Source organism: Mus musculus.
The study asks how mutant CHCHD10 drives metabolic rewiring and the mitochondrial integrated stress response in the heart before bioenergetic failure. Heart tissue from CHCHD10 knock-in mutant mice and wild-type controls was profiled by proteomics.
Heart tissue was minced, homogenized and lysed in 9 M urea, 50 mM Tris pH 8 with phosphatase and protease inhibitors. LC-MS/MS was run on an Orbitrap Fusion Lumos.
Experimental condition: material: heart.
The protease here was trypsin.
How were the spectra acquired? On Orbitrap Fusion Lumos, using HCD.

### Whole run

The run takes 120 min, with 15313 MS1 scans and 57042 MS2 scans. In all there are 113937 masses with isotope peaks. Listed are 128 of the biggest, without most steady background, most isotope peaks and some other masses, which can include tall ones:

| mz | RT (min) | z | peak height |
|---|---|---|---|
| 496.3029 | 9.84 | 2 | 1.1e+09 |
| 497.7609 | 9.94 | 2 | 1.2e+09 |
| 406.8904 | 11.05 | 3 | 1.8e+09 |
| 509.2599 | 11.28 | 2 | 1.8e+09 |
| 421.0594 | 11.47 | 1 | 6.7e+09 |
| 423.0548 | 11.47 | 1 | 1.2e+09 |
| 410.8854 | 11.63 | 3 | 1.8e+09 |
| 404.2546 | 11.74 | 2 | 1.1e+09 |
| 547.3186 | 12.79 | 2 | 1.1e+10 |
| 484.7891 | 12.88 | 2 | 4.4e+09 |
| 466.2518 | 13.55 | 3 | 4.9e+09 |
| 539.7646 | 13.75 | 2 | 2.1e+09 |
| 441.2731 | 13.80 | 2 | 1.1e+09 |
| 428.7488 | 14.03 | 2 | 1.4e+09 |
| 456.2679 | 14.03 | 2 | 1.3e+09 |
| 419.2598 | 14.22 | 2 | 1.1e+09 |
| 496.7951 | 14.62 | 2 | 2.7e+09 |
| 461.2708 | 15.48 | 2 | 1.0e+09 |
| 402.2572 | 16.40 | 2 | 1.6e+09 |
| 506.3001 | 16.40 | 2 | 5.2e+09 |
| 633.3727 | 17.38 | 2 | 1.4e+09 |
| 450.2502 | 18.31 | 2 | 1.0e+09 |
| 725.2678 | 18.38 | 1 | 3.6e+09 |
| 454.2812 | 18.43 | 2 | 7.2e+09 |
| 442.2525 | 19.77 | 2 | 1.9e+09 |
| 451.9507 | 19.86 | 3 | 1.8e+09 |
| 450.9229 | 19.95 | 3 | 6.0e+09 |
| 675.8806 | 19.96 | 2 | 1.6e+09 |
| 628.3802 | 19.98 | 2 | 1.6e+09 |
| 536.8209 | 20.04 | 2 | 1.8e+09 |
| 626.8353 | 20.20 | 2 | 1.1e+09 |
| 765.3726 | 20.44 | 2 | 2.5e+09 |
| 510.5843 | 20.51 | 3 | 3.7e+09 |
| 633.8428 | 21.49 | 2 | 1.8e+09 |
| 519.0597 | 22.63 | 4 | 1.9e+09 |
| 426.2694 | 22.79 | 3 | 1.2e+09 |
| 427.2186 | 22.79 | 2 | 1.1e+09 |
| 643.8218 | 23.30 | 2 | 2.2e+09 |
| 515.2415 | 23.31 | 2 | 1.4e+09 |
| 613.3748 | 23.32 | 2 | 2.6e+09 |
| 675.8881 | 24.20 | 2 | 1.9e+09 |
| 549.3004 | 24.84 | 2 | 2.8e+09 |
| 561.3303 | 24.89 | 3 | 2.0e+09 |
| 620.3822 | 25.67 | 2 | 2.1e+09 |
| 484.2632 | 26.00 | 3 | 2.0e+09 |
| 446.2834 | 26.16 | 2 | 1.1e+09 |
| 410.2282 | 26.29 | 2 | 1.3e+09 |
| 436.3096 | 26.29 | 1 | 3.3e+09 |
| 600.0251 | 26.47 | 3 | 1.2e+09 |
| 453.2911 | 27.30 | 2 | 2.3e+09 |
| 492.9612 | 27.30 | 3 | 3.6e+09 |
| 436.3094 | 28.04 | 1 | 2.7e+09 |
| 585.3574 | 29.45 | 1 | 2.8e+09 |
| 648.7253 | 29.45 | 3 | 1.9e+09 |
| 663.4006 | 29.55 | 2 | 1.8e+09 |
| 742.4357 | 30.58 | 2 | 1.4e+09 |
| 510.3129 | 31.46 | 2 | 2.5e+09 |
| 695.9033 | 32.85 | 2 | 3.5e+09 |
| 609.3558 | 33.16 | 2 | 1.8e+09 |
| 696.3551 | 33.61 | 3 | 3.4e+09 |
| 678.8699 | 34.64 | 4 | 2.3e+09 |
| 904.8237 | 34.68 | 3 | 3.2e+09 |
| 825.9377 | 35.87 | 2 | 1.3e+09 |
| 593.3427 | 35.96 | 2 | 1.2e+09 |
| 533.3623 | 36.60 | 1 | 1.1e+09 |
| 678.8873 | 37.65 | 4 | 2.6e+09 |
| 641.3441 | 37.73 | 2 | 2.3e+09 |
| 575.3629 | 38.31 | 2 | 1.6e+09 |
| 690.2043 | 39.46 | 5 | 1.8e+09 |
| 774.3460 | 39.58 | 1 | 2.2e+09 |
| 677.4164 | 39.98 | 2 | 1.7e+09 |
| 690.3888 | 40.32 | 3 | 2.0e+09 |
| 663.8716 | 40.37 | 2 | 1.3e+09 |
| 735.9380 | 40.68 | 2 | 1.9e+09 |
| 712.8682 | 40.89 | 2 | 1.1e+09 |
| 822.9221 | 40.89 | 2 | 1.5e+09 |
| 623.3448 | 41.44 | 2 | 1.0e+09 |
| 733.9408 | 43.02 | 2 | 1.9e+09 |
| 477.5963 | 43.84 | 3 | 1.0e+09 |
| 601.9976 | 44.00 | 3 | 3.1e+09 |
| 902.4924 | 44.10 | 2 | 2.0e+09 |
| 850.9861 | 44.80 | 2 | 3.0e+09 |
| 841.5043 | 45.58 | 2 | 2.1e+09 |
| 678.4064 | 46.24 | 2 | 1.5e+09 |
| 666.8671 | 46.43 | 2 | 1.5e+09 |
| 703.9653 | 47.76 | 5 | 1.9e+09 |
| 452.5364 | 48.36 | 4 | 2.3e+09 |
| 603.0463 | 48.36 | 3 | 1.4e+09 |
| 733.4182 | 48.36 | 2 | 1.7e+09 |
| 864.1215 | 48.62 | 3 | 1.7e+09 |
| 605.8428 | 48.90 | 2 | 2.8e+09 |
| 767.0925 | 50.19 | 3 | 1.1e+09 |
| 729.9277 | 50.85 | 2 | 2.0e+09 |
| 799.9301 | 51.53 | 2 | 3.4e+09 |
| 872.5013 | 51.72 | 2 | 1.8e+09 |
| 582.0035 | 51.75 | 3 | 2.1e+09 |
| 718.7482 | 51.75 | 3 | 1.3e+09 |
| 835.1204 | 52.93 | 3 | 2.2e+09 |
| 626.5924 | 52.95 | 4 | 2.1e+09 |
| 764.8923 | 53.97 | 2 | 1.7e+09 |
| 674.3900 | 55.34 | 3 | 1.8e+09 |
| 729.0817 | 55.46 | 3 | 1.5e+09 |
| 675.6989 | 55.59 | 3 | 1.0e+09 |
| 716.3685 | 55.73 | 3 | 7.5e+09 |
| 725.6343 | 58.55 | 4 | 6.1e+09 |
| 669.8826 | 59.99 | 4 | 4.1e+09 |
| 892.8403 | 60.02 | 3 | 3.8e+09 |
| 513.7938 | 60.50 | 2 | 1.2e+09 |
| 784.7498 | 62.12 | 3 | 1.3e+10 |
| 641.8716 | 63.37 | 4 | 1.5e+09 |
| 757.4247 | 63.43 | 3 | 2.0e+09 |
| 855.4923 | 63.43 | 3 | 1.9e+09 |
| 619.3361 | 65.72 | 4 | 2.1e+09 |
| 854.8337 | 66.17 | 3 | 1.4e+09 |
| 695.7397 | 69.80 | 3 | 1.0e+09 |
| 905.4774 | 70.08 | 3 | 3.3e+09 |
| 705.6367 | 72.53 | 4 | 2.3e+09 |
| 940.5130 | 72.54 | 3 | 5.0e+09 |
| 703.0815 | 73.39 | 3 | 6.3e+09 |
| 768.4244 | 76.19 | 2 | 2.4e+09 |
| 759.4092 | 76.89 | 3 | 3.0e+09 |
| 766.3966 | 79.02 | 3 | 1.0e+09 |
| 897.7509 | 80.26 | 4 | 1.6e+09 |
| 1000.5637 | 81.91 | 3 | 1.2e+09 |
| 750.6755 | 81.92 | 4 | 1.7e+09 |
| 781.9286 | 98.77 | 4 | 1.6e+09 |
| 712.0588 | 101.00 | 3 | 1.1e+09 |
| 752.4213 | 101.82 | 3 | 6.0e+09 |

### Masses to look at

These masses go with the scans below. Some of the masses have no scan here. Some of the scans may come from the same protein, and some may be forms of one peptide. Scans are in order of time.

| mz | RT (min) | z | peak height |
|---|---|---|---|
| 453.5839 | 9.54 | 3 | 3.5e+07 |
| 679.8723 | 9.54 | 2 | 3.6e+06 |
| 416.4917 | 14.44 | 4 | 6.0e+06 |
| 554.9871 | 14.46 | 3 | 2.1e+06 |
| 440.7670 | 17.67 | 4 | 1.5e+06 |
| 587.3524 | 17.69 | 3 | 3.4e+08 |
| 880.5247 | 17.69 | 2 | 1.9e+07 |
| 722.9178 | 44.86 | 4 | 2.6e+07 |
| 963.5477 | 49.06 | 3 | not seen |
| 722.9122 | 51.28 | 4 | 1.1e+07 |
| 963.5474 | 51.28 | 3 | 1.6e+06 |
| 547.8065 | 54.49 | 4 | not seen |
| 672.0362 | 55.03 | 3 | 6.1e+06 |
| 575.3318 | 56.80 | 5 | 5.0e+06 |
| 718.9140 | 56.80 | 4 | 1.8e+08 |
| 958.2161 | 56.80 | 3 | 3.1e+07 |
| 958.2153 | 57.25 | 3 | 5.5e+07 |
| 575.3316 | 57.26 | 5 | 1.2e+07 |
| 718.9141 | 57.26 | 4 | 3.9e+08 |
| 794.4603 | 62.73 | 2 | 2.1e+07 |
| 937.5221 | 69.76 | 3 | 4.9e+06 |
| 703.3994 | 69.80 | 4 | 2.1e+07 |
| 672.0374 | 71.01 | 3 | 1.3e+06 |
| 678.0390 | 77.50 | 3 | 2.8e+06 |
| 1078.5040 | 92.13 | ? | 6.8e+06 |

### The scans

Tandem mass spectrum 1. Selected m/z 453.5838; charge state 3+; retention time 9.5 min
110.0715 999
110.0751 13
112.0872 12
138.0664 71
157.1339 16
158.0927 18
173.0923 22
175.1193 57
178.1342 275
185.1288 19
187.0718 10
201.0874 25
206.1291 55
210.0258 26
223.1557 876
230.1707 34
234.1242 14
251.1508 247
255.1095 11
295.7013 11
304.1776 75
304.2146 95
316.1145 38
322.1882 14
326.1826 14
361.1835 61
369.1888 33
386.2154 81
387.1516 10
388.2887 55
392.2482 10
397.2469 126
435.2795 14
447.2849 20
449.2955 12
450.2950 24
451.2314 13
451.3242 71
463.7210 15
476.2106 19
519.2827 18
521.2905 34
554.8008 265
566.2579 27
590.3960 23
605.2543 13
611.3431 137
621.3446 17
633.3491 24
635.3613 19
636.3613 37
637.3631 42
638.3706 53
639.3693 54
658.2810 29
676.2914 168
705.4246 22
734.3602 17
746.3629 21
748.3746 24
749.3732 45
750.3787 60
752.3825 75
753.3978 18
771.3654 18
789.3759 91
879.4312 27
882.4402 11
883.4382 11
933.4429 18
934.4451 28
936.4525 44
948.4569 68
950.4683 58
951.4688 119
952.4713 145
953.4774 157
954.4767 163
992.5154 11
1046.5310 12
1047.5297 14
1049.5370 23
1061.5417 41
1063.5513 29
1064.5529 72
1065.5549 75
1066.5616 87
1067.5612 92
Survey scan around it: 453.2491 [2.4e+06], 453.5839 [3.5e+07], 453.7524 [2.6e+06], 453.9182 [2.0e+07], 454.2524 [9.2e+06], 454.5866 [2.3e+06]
Rank 1: HIAEDADRK[TMTpro] - 0.99
Protein: Tropomyosin alpha-1 chain (Tpm1, P58771)
Annotated peaks: 110.0715: H immonium, 112.0872: R-17 immonium, 157.1339: IA-28 internal, 173.0923: AE-28 internal, 185.1288: IA internal, 187.0718: DA internal, 201.0874: AE internal, 223.1557: a2, 251.1508: b2, 295.7013: y2-17^2+, 304.1776: b3-18, 304.2146: y2^2+, 316.1145: AED internal, 322.1882: b3, 387.1516: AEDA internal, 397.2469: y4^2+, 451.2314: b4, 451.3242: y1, 519.2827: y6^2+, 554.8008: y7^2+, 566.2579: b5, 590.3960: y2-17, 611.3431: y8^2+, 705.4246: y3-17

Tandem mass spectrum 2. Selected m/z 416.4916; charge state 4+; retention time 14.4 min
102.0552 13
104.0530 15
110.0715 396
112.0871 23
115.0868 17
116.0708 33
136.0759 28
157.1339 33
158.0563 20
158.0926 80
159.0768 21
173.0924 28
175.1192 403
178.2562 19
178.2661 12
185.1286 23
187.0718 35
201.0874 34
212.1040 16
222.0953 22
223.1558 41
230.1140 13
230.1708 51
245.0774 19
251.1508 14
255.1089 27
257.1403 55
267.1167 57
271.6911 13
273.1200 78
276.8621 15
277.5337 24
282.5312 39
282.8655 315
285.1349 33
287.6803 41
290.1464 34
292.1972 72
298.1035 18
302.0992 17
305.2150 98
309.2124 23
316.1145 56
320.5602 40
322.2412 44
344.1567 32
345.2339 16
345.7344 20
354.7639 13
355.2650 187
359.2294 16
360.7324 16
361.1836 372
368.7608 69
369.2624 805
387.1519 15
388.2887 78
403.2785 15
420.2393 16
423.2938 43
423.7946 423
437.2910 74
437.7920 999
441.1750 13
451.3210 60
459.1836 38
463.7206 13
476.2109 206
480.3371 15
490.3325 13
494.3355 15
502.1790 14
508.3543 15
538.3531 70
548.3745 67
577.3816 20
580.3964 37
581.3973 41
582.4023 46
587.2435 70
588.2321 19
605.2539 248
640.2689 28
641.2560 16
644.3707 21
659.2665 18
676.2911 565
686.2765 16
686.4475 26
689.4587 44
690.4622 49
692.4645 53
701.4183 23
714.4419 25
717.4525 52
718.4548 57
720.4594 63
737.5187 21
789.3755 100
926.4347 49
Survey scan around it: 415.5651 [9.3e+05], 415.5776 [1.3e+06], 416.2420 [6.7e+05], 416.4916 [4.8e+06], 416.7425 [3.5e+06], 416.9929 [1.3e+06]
Rank 1: [TMTpro]-K[TMTpro]HIAEDADR - 0.99
Protein: Tropomyosin alpha-1 chain (Tpm1, P58771)
Annotated peaks: 102.0552: E immonium, 110.0715: H immonium, 112.0871: R-17 immonium, 157.1339: IA-28 internal, 158.0926: y1-17, 159.0768: DA-28 internal, 173.0924: AE-28 internal, 175.1192: y1, 185.1286: IA internal, 187.0718: DA internal, 201.0874: AE internal, 223.1558: HI-28 internal, 245.0774: ED internal, 251.1508: HI internal, 273.1200: y2-17, 290.1464: y2, 292.1972: b2^3+, 298.1035: AED-18 internal, 302.0992: DAD internal, 305.2150: intact tag, 316.1145: AED internal, 344.1567: y3-17, 361.1836: y3, 369.2624: b1^2+, 387.1519: AEDA internal, 437.7920: b2^2+, 459.1836: y4-17, 463.7206: y8^2+, 476.2109: y4, 494.3355: b3^2+, 587.2435: y5-18, 588.2321: y5-17, 605.2539: y5, 659.2665: y6-17, 676.2911: y6, 737.5187: b1, 789.3755: y7, 926.4347: y8

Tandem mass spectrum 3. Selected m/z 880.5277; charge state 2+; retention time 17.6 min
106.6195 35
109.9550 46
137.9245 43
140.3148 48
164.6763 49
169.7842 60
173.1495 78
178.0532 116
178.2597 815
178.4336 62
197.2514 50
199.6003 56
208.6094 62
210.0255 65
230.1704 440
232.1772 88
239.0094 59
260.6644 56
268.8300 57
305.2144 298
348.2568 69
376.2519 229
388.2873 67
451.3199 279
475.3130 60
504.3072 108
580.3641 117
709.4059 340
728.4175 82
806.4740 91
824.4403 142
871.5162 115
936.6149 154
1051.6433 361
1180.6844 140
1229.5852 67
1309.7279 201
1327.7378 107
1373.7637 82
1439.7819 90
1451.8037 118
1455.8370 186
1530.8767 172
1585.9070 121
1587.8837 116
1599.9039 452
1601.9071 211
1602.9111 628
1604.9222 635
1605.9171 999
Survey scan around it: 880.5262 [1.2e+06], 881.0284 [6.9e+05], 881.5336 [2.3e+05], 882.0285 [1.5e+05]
Rank 1: [TMTpro]-AQK[TMTpro]DEEK[TMTpro] - 0.99
Protein: Tropomyosin alpha-1 chain (Tpm1, P58771)
Annotated peaks: 305.2144: intact tag, 348.2568: a1, 376.2519: b1, 451.3199: y1, 504.3072: b2, 580.3641: y2, 709.4059: y3, 824.4403: y4, 871.5162: prec-18^2+, 936.6149: b3, 1051.6433: b4, 1180.6844: b5, 1309.7279: b6

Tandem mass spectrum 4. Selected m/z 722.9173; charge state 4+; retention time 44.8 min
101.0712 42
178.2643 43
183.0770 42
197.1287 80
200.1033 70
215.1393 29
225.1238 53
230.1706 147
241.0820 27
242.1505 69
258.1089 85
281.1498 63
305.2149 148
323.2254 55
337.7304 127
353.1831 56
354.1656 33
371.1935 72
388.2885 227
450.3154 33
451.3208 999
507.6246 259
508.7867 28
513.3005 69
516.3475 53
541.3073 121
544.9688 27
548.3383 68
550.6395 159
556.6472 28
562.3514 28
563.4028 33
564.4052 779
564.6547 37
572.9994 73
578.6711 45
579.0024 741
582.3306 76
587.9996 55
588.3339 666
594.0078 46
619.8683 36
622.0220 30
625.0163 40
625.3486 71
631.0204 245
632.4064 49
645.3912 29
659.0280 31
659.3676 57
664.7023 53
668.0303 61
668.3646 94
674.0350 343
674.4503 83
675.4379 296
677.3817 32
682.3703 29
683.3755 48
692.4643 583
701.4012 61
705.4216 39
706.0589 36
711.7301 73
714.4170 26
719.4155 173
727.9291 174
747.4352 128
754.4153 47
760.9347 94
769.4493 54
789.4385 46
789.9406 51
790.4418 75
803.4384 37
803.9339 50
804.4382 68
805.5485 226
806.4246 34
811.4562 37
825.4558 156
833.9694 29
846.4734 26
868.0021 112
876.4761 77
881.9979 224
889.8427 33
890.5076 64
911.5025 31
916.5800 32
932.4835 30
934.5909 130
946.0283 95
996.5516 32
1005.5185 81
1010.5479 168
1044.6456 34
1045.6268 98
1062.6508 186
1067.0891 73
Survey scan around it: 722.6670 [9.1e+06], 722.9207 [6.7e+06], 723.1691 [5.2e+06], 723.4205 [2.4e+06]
Rank 1: AQK[TMTpro]DEEK[TMTpro]M[Oxidation]EIQEIQLK[TMTpro] - 0.90
Protein: Tropomyosin alpha-1 chain (Tpm1, P58771)
Annotated peaks: 101.0712: Q immonium, 183.0770: b2-17, 200.1033: b2, 305.2149: intact tag, 353.1831: EIQ-18 internal, 371.1935: EIQ internal, 451.3208: y1, 564.4052: y2, 632.4064: b3, 659.3676: K[TMTpro]DE-18 internal, 674.4503: y3-18, 675.4379: y3-17, 677.3817: K[TMTpro]DE internal, 692.4643: y3, 719.4155: b7^2+, 747.4352: b4, 805.5485: y4, 806.4246: K[TMTpro]DEE internal, 876.4761: b5, 916.5800: y5-18, 934.5909: y5, 1005.5185: b6, 1044.6456: y6-18, 1045.6268: y6-17, 1062.6508: y6

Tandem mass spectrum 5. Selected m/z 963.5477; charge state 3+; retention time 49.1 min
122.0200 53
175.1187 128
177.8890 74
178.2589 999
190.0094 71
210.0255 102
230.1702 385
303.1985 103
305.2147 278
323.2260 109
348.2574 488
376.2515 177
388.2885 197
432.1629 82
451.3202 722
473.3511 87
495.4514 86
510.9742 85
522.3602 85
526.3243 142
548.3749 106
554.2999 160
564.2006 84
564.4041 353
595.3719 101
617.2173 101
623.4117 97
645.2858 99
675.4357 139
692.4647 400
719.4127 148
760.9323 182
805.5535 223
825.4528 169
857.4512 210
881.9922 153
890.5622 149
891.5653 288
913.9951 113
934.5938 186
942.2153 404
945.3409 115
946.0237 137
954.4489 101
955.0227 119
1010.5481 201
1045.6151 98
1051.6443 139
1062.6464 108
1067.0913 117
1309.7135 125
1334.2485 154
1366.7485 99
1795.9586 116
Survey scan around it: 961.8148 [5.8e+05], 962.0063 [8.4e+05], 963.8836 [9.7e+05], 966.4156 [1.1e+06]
The same neutral mass as scan 4, in a different charge state, but 4 min later. Shared peaks include scan 4's b7^2+, y1, y2, y3, y4, y5 and y6.
Rank 1: AQK[TMTpro]DEEK[TMTpro]M[Oxidation]EIQEIQLK[TMTpro] - 0.99
Protein: Tropomyosin alpha-1 chain (Tpm1, P58771)
Annotated peaks: 305.2147: intact tag, 451.3202: y1, 564.4041: y2, 675.4357: y3-17, 692.4647: y3, 719.4127: b7^2+, 805.5535: y4, 857.4512: b9^2+, 913.9951: b10^2+, 934.5938: y5, 942.2153: prec-64^3+, 1045.6151: y6-17, 1062.6464: y6

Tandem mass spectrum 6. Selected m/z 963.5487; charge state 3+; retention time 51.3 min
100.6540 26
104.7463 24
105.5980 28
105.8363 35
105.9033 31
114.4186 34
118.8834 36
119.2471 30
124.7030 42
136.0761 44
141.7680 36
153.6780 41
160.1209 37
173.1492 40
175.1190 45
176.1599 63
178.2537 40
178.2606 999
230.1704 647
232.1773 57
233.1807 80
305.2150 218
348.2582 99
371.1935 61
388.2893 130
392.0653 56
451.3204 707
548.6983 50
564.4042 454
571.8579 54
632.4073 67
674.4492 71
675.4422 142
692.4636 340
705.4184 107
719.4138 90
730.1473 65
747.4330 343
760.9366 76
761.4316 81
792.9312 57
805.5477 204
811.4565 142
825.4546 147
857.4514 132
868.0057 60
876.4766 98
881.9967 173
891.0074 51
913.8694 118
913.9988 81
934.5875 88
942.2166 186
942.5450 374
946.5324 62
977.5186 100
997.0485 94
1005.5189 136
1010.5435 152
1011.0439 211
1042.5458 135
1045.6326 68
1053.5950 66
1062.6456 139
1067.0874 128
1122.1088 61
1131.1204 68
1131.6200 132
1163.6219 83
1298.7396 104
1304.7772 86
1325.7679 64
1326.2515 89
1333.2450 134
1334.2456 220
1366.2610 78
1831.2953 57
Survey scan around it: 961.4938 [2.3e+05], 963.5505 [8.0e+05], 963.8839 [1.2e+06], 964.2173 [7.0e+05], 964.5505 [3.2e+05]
Same precursor as scan 5, but 2 min later. Shared peaks include scan 5's b9^2+, b10^2+, y1, y2, y3, y4, y5 and y6.
Rank 1: AQK[TMTpro]DEEK[TMTpro]M[Oxidation]EIQEIQLK[TMTpro] - 0.99
Protein: Tropomyosin alpha-1 chain (Tpm1, P58771)
Annotated peaks: 305.2150: intact tag, 371.1935: EIQ internal, 451.3204: y1, 564.4042: y2, 632.4073: b3, 674.4492: y3-18, 675.4422: y3-17, 692.4636: y3, 719.4138: b7^2+, 747.4330: b4, 792.9312: b8^2+, 805.5477: y4, 857.4514: b9^2+, 876.4766: b5, 913.9988: b10^2+, 934.5875: y5, 942.2166: prec-64^3+, 942.5450: prec-64^3+ 13C, 977.5186: a6, 1005.5189: b6, 1042.5458: b12^2+, 1062.6456: y6, 1304.7772: y8

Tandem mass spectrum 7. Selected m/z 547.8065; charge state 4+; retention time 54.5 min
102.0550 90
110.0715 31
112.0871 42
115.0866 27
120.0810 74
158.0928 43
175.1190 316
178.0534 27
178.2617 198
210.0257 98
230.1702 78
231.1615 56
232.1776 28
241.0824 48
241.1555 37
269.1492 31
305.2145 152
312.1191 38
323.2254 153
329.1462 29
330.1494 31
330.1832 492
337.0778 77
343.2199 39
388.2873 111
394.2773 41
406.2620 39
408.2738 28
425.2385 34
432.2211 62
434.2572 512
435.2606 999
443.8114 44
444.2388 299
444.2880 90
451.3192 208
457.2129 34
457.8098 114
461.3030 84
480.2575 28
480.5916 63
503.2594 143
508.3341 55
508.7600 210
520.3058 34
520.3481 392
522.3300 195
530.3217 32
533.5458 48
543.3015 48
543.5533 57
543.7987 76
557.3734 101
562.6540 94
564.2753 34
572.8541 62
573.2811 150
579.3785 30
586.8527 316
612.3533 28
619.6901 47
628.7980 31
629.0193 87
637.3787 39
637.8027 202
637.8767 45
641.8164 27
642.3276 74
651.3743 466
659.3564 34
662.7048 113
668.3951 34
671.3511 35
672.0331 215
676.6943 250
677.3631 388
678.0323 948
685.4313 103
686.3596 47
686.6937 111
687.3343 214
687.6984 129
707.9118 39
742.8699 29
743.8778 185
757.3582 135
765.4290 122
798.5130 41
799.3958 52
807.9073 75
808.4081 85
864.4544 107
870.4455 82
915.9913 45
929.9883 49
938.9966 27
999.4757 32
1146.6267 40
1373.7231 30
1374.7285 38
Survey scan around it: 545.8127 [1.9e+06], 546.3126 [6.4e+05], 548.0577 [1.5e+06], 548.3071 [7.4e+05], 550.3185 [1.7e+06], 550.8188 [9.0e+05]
Rank 1: [TMTpro]-RIQLVEEELDRAQER - 0.99
Protein: Tropomyosin alpha-1 chain (Tpm1, P58771) (or a close relative)
Annotated peaks: 102.0550: E immonium, 112.0871: R-17 immonium, 158.0928: y1-17, 175.1190: y1, 231.1615: b1^2+, 305.2145: intact tag, 329.1462: AQE internal, 330.1832: y5^2+, 343.2199: b3-17^2+, 408.2738: b4^2+, 432.2211: y3, 444.2388: y7^2+, 457.8098: b5^2+, 503.2594: y4, 508.7600: y8^2+, 522.3300: b6^2+, 543.3015: prec-18^4+, 543.5533: prec-17^4+, 557.3734: b2-17, 562.6540: b11^3+, 564.2753: y9-18^2+, 573.2811: y9^2+, 586.8527: b7^2+, 628.7980: y10-18^2+, 629.0193: b13^3+, 637.8027: y10^2+, 642.3276: y5-17, 651.3743: b8^2+, 659.3564: y5, 672.0331: b14^3+, 685.4313: b3-17, 687.3343: y11^2+, 707.9118: b9^2+, 743.8778: y12^2+, 757.3582: y6-17, 765.4290: b10^2+, 798.5130: b4-17, 799.3958: y13-17^2+, 807.9073: y13^2+, 808.4081: y13^2+ 13C, 864.4544: y14^2+, 870.4455: y7-17, 999.4757: y8-17

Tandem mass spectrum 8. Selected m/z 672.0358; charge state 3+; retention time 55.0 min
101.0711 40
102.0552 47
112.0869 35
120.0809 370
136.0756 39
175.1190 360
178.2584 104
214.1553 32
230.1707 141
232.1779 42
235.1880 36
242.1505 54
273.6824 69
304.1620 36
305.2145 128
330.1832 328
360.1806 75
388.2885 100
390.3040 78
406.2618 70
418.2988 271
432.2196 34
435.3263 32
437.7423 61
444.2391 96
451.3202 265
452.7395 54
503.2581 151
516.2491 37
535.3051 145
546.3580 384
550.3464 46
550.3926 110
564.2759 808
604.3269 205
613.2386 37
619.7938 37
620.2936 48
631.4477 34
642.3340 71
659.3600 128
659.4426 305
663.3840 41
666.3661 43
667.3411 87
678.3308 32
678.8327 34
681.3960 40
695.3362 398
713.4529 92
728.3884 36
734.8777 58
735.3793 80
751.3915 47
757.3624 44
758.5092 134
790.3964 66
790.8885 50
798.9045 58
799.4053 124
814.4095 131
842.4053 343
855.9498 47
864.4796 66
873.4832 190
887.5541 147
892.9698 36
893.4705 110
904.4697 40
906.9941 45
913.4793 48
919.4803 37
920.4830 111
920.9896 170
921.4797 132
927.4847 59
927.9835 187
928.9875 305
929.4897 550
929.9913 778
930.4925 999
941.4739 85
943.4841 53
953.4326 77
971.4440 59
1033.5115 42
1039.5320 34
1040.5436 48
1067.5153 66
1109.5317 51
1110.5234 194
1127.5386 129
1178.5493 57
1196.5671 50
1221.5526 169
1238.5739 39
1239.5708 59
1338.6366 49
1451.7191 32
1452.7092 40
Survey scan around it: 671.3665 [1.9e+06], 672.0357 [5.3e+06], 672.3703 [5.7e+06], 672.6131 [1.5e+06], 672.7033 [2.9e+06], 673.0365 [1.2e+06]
Rank 1: [TMTpro]-IQLVEE[Dehydrated]ELDRAQER - 0.45 or [TMTpro]-IQLVEEE[Dehydrated]LDRAQER - 0.45
Protein: Tropomyosin alpha-1 chain (Tpm1, P58771) (or a close relative)
Annotated peaks for the first candidate: 101.0711: Q immonium, 102.0552: E immonium, 112.0869: R-17 immonium, 175.1190: y1, 304.1620: y2, 305.2145: intact tag, 330.1832: y5^2+, 390.3040: a1, 418.2988: b1, 432.2196: y3, 444.2391: y7^2+, 503.2581: y4, 546.3580: b2, 564.2759: y9^2+, 619.7938: y10-18^2+, 620.2936: y10-18^2+ 13C, 631.4477: a3, 642.3340: y5-17, 659.3600: y5, 659.4426: b3, 666.3661: prec-17^3+, 678.3308: y11^2+, 678.8327: y11^2+ 13C, 734.8777: y12^2+, 735.3793: y12^2+ 13C, 757.3624: y6-17, 758.5092: b4, 790.3964: y13-17^2+, 798.9045: y13^2+, 887.5541: b5, 1109.5317: y9-18, 1110.5234: y9-17, 1127.5386: y9, 1238.5739: y10-18, 1239.5708: y10-17, 1338.6366: y11-17, 1451.7191: y12-17

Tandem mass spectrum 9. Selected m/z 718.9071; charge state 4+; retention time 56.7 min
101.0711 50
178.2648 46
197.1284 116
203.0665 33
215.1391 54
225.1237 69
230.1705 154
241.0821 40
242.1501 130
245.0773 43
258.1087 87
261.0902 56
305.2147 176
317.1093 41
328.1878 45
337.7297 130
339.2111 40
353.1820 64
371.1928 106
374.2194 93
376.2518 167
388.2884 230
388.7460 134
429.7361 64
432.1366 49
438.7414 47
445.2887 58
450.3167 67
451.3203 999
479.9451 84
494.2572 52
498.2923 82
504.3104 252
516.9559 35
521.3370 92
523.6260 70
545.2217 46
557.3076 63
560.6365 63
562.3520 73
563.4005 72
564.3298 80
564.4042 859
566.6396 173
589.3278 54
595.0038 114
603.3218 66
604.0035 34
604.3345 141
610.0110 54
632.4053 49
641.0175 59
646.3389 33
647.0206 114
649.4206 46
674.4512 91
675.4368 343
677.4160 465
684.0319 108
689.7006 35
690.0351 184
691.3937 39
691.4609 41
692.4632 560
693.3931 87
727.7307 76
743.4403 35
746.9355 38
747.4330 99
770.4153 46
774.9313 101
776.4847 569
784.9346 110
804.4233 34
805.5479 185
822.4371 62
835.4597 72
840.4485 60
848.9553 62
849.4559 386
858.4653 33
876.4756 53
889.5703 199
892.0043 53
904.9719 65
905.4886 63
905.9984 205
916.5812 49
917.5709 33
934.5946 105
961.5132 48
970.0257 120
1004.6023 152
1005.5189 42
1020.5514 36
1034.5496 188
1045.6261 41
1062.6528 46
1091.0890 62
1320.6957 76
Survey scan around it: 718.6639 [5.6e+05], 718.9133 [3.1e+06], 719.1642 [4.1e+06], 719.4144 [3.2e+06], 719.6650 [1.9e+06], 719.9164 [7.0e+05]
Against scan 5, this peptide measures about 16.02 Da lighter. The peaks in common include scan 5's y1, y2, y3, y4, y5 and y6. Shifted by that mass, divided by the ion's charge: scan 5's b9^2+ to 849.4559, b10^2+ to 905.9984.
Rank 1: AQK[TMTpro]DEEK[TMTpro]MEIQEIQLK[TMTpro] - 0.90
Protein: Tropomyosin alpha-1 chain (Tpm1, P58771)
Annotated peaks: 101.0711: Q immonium, 242.1501: IQ internal, 245.0773: DE internal, 258.1087: QE internal, 261.0902: ME internal, 305.2147: intact tag, 353.1820: EIQ-18 internal, 371.1928: EIQ internal, 374.2194: b4^2+, 429.7361: b5-18^2+, 438.7414: b5^2+, 451.3203: y1, 479.9451: b7^3+, 494.2572: b6-18^2+, 523.6260: b8^3+, 562.3520: EK[TMTpro] internal, 564.4042: y2, 566.6396: b9^3+, 604.3345: b10^3+, 632.4053: b3, 647.0206: b11^3+, 674.4512: y3-18, 675.4368: y3-17, 690.0351: b12^3+, 691.3937: EEK[TMTpro] internal, 692.4632: y3, 693.3931: EK[TMTpro]M internal, 727.7307: b13^3+, 747.4330: b4, 770.4153: b14^3+, 784.9346: b8^2+, 805.5479: y4, 822.4371: EEK[TMTpro]M internal, 840.4485: b9-18^2+, 849.4559: b9^2+, 858.4653: b5-18, 876.4756: b5, 905.9984: b10^2+, 916.5812: y5-18, 917.5709: y5-17, 934.5946: y5, 961.5132: b11-17^2+, 970.0257: b11^2+, 1005.5189: b6, 1034.5496: b12^2+, 1045.6261: y6-17, 1062.6528: y6, 1091.0890: b13^2+

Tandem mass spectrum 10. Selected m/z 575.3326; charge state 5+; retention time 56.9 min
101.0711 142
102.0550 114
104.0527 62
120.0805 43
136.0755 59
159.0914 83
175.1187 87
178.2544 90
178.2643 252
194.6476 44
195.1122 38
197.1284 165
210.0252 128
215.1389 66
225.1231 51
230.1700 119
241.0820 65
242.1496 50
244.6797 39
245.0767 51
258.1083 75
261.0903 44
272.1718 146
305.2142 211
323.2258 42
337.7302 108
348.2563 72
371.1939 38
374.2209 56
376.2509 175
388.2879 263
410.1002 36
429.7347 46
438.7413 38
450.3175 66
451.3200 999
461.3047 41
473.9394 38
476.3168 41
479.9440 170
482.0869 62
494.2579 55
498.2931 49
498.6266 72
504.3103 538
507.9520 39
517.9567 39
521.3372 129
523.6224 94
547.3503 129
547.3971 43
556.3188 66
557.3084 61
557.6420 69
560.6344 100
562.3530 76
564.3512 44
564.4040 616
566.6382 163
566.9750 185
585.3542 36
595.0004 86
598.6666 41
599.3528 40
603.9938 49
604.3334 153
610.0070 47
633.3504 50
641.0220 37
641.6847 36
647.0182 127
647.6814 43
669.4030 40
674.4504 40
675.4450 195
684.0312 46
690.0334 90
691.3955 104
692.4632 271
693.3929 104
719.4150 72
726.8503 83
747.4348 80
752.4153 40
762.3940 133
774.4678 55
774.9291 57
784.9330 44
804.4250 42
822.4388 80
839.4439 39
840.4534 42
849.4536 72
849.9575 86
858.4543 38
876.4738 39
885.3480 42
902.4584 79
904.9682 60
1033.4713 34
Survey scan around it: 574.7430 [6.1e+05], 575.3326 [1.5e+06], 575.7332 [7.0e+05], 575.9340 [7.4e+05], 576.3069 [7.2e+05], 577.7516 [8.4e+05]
Same neutral mass as scan 9, in a different charge state and at about the same time. The peaks in common include that scan's b9^2+, b9^3+, b10^3+, b11^3+, b12^3+, y1, y2 and y3.
Rank 1: AQK[TMTpro]DEEK[TMTpro]MEIQEIQLK[TMTpro] - 0.99
Protein: Tropomyosin alpha-1 chain (Tpm1, P58771)
Annotated peaks: 101.0711: Q immonium, 102.0550: E immonium, 104.0527: M immonium, 305.2142: intact tag, 371.1939: EIQ internal, 374.2209: b4^2+, 429.7347: b5-18^2+, 438.7413: b5^2+, 451.3200: y1, 479.9440: b7^3+, 494.2579: b6-18^2+, 523.6224: b8^3+, 564.4040: y2, 566.6382: b9^3+, 566.9750: b9^3+ 13C, 604.3334: b10^3+, 647.0182: b11^3+, 674.4504: y3-18, 690.0334: b12^3+, 691.3955: EEK[TMTpro] internal, 692.4632: y3, 693.3929: EK[TMTpro]M internal, 719.4150: b7^2+, 747.4348: b4, 784.9330: b8^2+, 822.4388: EEK[TMTpro]M internal, 840.4534: b9-18^2+, 849.4536: b9^2+, 849.9575: b9^2+ 13C, 876.4738: b5

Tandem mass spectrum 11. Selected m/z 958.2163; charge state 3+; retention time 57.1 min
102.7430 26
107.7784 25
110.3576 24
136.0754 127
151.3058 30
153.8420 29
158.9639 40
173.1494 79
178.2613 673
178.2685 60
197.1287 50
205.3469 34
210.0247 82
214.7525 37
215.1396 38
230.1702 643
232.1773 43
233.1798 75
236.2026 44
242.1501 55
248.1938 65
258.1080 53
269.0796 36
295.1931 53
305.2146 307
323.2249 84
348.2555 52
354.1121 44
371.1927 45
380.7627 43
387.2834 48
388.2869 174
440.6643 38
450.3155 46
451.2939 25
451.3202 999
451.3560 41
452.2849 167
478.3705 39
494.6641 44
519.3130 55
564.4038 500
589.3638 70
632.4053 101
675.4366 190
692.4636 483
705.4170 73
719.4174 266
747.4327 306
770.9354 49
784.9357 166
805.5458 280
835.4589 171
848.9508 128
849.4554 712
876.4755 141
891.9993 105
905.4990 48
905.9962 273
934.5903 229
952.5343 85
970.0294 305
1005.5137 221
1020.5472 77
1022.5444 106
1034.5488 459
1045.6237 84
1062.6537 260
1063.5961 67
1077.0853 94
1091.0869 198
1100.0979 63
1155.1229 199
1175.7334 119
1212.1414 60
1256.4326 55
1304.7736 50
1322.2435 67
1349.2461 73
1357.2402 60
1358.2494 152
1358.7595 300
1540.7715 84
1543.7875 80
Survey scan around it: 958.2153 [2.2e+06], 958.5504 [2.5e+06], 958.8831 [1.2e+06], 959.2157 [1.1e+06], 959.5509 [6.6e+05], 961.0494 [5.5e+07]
Same neutral mass as scan 10, at another charge and at about the same time. Shared peaks include scan 10's b4, b5, b7^2+, b8^2+, b9^2+, y1, y2 and y3.
Rank 1: AQK[TMTpro]DEEK[TMTpro]MEIQEIQLK[TMTpro] - 0.99
Protein: Tropomyosin alpha-1 chain (Tpm1, P58771)
Annotated peaks: 242.1501: IQ internal, 258.1080: QE internal, 305.2146: intact tag, 371.1927: EIQ internal, 451.3202: y1, 564.4038: y2, 632.4053: b3, 675.4366: y3-17, 692.4636: y3, 719.4174: b7^2+, 747.4327: b4, 784.9357: b8^2+, 805.5458: y4, 849.4554: b9^2+, 876.4755: b5, 905.9962: b10^2+, 934.5903: y5, 952.5343: prec-17^3+, 970.0294: b11^2+, 1005.5137: b6, 1034.5488: b12^2+, 1045.6237: y6-17, 1062.6537: y6, 1063.5961: y12^2+, 1091.0869: b13^2+, 1155.1229: b14^2+, 1175.7334: y7, 1304.7736: y8

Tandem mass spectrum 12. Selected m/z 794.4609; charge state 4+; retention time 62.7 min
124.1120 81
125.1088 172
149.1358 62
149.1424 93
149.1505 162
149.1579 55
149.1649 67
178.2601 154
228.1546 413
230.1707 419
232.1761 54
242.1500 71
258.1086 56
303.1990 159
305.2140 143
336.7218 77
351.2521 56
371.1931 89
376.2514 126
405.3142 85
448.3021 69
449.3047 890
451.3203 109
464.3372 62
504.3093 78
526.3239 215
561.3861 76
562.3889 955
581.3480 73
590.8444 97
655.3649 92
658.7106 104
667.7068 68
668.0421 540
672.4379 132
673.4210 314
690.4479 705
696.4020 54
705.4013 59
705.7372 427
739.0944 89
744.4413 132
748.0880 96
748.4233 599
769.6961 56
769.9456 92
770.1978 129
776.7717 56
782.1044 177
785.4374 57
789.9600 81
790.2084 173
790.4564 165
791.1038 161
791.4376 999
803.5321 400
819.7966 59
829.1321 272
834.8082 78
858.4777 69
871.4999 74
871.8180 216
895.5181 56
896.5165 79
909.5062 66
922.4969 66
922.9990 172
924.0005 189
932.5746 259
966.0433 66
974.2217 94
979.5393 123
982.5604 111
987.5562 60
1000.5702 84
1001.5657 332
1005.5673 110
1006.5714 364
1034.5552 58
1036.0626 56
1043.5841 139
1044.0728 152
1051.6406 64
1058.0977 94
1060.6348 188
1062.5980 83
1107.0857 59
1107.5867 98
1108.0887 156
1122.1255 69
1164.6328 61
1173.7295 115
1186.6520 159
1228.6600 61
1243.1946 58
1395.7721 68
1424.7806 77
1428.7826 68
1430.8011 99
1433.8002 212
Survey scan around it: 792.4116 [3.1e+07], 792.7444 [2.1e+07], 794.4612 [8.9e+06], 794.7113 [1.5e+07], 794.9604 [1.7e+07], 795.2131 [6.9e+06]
Rank 1: [TMTpro]-AQK[TMTpro]DEEK[TMTpro]M[Oxidation]E[Dehydrated]IQEIQLK[TMTpro] - 0.20 or [TMTpro]-AQK[TMTpro]DEEK[TMTpro]M[Oxidation]EIQE[Dehydrated]IQLK[TMTpro] - 0.15 or anything else - 0.65
Protein: Tropomyosin alpha-1 chain (Tpm1, P58771), if the peptide is right
Annotated peaks for the first candidate: 305.2140: intact tag, 376.2514: b1, 451.3203: y1, 504.3093: b2, 526.3239: b4^2+, 581.3480: b7^3+, 590.8444: b5^2+, 655.3649: b6^2+, 789.9600: prec-18^4+, 790.2084: prec-17^4+, 790.4564: prec-17^4+ 13C, 1051.6406: b4, 1062.5980: y12^2+, 1433.8002: y9

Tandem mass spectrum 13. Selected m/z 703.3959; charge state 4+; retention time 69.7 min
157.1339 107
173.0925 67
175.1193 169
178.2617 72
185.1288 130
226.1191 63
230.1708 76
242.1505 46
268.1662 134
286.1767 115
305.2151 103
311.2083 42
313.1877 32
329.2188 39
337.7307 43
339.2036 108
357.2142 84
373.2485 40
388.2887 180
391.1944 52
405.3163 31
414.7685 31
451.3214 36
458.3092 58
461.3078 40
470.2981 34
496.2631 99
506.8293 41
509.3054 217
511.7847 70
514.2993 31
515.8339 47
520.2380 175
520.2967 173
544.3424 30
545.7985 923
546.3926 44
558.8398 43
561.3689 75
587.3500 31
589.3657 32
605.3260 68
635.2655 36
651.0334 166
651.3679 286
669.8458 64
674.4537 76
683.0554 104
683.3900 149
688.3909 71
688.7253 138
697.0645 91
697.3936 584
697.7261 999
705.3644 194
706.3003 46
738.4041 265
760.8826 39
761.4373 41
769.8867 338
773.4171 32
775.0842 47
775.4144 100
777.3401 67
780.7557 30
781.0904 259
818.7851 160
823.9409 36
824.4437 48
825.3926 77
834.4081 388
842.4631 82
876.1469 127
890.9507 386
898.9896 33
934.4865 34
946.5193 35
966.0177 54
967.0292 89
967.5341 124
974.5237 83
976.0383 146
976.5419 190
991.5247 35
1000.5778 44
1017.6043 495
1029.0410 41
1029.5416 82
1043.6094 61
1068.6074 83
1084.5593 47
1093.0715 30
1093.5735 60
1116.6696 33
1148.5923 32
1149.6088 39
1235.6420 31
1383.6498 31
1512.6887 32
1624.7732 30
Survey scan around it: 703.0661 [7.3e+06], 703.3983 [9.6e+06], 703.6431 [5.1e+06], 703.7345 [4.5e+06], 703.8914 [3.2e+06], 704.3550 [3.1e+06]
Rank 1: LATALQK[TMTpro]LEEAEK[TMTpro]AADESER - 0.90
Protein: Tropomyosin alpha-1 chain (Tpm1, P58771) (or a close relative)
Annotated peaks: 157.1339: a2, 175.1193: y1, 185.1288: b2, 268.1662: b3-18, 286.1767: b3, 305.2151: intact tag, 313.1877: ALQ internal, 329.2188: a4, 339.2036: b4-18, 357.2142: b4, 391.1944: y3, 470.2981: b5, 506.8293: b7-18^2+, 515.8339: b7^2+, 520.2380: y4, 605.3260: y8^2+, 635.2655: y5, 669.8458: y9^2+, 674.4537: LQK[TMTpro] internal, 705.3644: y10^2+, 706.3003: y6, 738.4041: y14^3+, 760.8826: y11-18^2+, 769.8867: y11^2+, 777.3401: y7, 781.0904: y15^3+, 818.7851: y16^3+, 834.4081: y12^2+, 842.4631: y17^3+, 876.1469: y18^3+, 890.9507: y13^2+, 1017.6043: b13^2+

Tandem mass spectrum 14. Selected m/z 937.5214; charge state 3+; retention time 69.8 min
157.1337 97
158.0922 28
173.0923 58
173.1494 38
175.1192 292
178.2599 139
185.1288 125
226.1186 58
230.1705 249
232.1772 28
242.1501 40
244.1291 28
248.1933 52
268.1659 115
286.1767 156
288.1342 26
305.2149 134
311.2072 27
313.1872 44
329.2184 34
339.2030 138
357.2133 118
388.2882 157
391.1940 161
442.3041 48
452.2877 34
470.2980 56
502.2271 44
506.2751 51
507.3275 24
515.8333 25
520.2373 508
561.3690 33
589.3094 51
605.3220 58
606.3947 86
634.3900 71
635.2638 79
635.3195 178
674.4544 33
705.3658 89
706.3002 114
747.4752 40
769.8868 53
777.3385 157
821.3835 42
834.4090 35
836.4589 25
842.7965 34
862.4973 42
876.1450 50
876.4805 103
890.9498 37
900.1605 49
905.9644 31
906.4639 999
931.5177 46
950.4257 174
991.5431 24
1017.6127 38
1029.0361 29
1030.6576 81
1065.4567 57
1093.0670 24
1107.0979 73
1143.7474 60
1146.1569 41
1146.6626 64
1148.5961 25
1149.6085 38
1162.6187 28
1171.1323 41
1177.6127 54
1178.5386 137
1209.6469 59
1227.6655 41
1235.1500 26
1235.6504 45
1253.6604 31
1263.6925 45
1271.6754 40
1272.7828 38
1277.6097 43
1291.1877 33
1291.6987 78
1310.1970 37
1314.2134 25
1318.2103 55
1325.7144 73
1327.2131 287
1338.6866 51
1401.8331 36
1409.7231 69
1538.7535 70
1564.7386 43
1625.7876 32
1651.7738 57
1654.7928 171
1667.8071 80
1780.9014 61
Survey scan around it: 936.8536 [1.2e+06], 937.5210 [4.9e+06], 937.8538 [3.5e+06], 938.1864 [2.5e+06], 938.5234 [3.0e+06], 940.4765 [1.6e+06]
The same neutral mass as scan 13, at another charge and at about the same time. Recurring here: that scan's y6, y7, y8^2+, y10^2+, y11^2+, y12^2+, y13^2+ and y18^3+.
Rank 1: LATALQK[TMTpro]LEEAEK[TMTpro]AADESER - 0.99
Protein: Tropomyosin alpha-1 chain (Tpm1, P58771) (or a close relative)
Annotated peaks: 157.1337: a2, 158.0922: y1-17, 173.0923: AT internal, 175.1192: y1, 185.1288: b2, 226.1186: ATA-18 internal, 242.1501: LQ internal, 244.1291: ATA internal, 268.1659: b3-18, 286.1767: b3, 305.2149: intact tag, 313.1872: ALQ internal, 329.2184: a4, 339.2030: b4-18, 357.2133: b4, 391.1940: y3, 442.3041: a5, 452.2877: b5-18, 470.2980: b5, 502.2271: y4-18, 515.8333: b7^2+, 520.2373: y4, 561.3690: QK[TMTpro] internal, 605.3220: y8^2+, 635.2638: y5, 674.4544: LQK[TMTpro] internal, 705.3658: y10^2+, 706.3002: y6, 769.8868: y11^2+, 777.3385: y7, 834.4090: y12^2+, 876.1450: y18^3+, 876.4805: y18^3+ 13C, 890.9498: y13^2+, 931.5177: prec-18^3+, 1017.6127: b13^2+, 1030.6576: b7, 1107.0979: y14^2+, 1143.7474: b8, 1146.1569: b16^2+, 1146.6626: b16^2+ 13C, 1162.6187: y15-17^2+, 1171.1323: y15^2+, 1209.6469: y8, 1227.6655: y16^2+, 1272.7828: b9, 1310.1970: b19-17^2+, 1338.6866: y9, 1401.8331: b10, 1409.7231: y10, 1538.7535: y11, 1667.8071: y12, 1780.9014: y13

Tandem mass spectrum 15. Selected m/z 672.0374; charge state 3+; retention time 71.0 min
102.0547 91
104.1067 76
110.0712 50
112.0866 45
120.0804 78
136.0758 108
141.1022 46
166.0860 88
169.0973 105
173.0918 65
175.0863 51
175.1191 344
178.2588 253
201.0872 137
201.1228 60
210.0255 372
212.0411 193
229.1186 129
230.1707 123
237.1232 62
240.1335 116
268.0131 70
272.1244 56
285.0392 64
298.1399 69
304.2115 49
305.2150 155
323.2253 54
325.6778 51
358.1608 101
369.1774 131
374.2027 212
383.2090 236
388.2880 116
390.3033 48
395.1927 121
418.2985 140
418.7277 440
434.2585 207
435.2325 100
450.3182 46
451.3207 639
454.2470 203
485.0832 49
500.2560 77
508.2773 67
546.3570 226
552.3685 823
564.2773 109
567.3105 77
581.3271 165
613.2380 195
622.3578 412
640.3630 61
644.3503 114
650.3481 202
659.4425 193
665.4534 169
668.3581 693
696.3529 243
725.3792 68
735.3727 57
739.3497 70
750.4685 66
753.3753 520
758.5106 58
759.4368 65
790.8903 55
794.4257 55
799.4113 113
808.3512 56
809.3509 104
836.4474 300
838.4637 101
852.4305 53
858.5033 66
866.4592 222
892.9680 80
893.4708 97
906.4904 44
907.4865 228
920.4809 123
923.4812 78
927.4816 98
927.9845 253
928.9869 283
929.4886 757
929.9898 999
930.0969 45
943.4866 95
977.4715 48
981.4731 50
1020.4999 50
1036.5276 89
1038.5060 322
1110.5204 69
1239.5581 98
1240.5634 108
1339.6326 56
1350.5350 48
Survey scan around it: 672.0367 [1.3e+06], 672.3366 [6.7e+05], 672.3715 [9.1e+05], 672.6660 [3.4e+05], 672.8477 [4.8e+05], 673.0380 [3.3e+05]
Rank 1: [TMTpro]-IQLVEEELD[Dehydrated]RAQER - 0.25 or [TMTpro]-IQLVEEELDRAQE[Dehydrated]R - 0.15 or anything else - 0.60
Protein: Tropomyosin alpha-1 chain (Tpm1, P58771) (or a close relative), if the peptide is right
Annotated peaks for the first candidate: 102.0547: E immonium, 112.0866: R-17 immonium, 175.1191: y1, 305.2150: intact tag, 390.3033: a1, 418.2985: b1, 435.2325: y7^2+, 546.3570: b2, 564.2773: y9^2+, 659.4425: b3, 739.3497: y6-17, 758.5106: b4, 852.4305: y7-17, 981.4731: y8-17, 1110.5204: y9-17, 1239.5581: y10-17, 1240.5634: y10-17 13C

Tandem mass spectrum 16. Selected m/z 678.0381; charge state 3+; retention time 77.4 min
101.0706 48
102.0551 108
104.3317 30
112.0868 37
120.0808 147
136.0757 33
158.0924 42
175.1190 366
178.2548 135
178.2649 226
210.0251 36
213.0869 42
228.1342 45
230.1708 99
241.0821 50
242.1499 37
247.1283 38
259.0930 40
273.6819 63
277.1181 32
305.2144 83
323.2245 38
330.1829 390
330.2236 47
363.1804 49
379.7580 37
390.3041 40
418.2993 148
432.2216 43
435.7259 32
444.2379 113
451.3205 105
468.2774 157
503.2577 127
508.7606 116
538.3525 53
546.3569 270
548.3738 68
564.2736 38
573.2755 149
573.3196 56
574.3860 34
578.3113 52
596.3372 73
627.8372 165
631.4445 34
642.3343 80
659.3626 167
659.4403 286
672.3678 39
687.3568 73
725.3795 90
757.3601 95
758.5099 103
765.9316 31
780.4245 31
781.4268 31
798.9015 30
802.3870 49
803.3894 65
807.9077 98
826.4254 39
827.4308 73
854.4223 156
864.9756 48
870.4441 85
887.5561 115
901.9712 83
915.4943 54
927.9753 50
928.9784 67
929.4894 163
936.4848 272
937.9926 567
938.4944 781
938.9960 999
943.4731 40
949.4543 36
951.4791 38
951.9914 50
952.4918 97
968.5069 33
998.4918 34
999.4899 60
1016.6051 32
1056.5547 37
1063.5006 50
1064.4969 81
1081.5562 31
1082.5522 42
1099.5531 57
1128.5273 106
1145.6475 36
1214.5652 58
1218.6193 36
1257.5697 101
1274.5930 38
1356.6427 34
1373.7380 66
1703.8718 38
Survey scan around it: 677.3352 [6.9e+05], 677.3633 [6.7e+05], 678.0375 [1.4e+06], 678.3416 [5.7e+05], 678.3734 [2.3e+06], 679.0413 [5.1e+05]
Against scan 7, this peptide measures about 156.10 Da lighter. Recurring here: scan 7's y3, y4, y5, y5^2+, y7^2+, y8^2+, y9^2+ and y13^2+.
Rank 1: [TMTpro]-IQLVEEELDRAQER - 0.99
Protein: Tropomyosin alpha-1 chain (Tpm1, P58771) (or a close relative)
Annotated peaks: 101.0706: Q immonium, 102.0551: E immonium, 112.0868: R-17 immonium, 158.0924: y1-17, 175.1190: y1, 305.2144: intact tag, 330.1829: y5^2+, 390.3041: a1, 418.2993: b1, 432.2216: y3, 435.7259: y7-17^2+, 444.2379: y7^2+, 503.2577: y4, 508.7606: y8^2+, 546.3569: b2, 564.2736: y9-18^2+, 573.2755: y9^2+, 631.4445: a3, 642.3343: y5-17, 659.3626: y5, 659.4403: b3, 672.3678: prec-17^3+, 757.3601: y6-17, 758.5099: b4, 798.9015: y13-18^2+, 807.9077: y13^2+, 864.9756: b12^2+, 870.4441: y7-17, 887.5561: b5, 929.4894: b13^2+, 998.4918: y8-18, 999.4899: y8-17, 1016.6051: b6, 1128.5273: y9-17, 1145.6475: b7, 1257.5697: y10-17, 1274.5930: y10, 1356.6427: y11-17, 1373.7380: b9
Likely co-fragmented peptide: [TMTpro]-YQEELNFDNPLGMR, 3+, precursor 677.34. Ions: 363.1804: y3, 573.3196: y5, 596.3372: b2, 687.3568: y6, 725.3795: b3, 802.3870: y7, 854.4223: b4, 949.4543: y8, 1063.5006: y9, 1081.5562: b6

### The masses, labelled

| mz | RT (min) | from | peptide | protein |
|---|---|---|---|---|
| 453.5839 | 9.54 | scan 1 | HIAEDADRK[TMTpro] | Tpm1 |
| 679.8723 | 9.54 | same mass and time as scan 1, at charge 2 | HIAEDADRK[TMTpro] | Tpm1 |
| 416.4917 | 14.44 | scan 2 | [TMTpro]-K[TMTpro]HIAEDADR | Tpm1 |
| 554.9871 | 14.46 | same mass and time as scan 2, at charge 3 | [TMTpro]-K[TMTpro]HIAEDADR | Tpm1 |
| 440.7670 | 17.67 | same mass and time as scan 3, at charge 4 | [TMTpro]-AQK[TMTpro]DEEK[TMTpro] | Tpm1 |
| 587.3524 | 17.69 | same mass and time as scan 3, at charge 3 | [TMTpro]-AQK[TMTpro]DEEK[TMTpro] | Tpm1 |
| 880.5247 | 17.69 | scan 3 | [TMTpro]-AQK[TMTpro]DEEK[TMTpro] | Tpm1 |
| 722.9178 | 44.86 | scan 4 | AQK[TMTpro]DEEK[TMTpro]M[Oxidation]EIQEIQLK[TMTpro] | Tpm1 |
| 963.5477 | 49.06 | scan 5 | AQK[TMTpro]DEEK[TMTpro]M[Oxidation]EIQEIQLK[TMTpro] | Tpm1 |
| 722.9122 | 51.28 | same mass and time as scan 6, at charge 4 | AQK[TMTpro]DEEK[TMTpro]M[Oxidation]EIQEIQLK[TMTpro] | Tpm1 |
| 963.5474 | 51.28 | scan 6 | AQK[TMTpro]DEEK[TMTpro]M[Oxidation]EIQEIQLK[TMTpro] | Tpm1 |
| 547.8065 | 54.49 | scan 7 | [TMTpro]-RIQLVEEELDRAQER | Tpm1 (or a close relative) |
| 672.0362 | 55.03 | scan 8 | [TMTpro]-IQLVEE[Dehydrated]ELDRAQER (site uncertain) | Tpm1 (or a close relative) |
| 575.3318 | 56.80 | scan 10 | AQK[TMTpro]DEEK[TMTpro]MEIQEIQLK[TMTpro] | Tpm1 |
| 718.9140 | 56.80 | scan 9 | AQK[TMTpro]DEEK[TMTpro]MEIQEIQLK[TMTpro] | Tpm1 |
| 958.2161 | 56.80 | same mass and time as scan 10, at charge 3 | AQK[TMTpro]DEEK[TMTpro]MEIQEIQLK[TMTpro] | Tpm1 |
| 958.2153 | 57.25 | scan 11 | AQK[TMTpro]DEEK[TMTpro]MEIQEIQLK[TMTpro] | Tpm1 |
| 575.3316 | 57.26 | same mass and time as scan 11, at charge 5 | AQK[TMTpro]DEEK[TMTpro]MEIQEIQLK[TMTpro] | Tpm1 |
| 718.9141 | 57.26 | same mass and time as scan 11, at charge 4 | AQK[TMTpro]DEEK[TMTpro]MEIQEIQLK[TMTpro] | Tpm1 |
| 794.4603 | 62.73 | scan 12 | [TMTpro]-AQK[TMTpro]DEEK[TMTpro]M[Oxidation]E[Dehydrated]IQEIQLK[TMTpro] (only a guess) | Tpm1, if the peptide is right |
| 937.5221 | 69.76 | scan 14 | LATALQK[TMTpro]LEEAEK[TMTpro]AADESER | Tpm1 (or a close relative) |
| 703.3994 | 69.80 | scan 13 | LATALQK[TMTpro]LEEAEK[TMTpro]AADESER | Tpm1 (or a close relative) |
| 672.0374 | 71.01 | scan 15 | [TMTpro]-IQLVEEELD[Dehydrated]RAQER (only a guess) | Tpm1 (or a close relative), if the peptide is right |
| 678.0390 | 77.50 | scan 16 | [TMTpro]-IQLVEEELDRAQER | Tpm1 (or a close relative) |
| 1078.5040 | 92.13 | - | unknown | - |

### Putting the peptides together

- Scans 1, 2, 3, 4, 5, 6, 7, 8, 9, 10, 11, 13, 14 and 16: 7 peptides of Tropomyosin alpha-1 chain (Tpm1, P58771). These scans cover residues 91-125, 134-149 and 152-161 of its 284 residues. 3 of the peptides could also come from a close relative. Scans 12 and 15 may belong here too.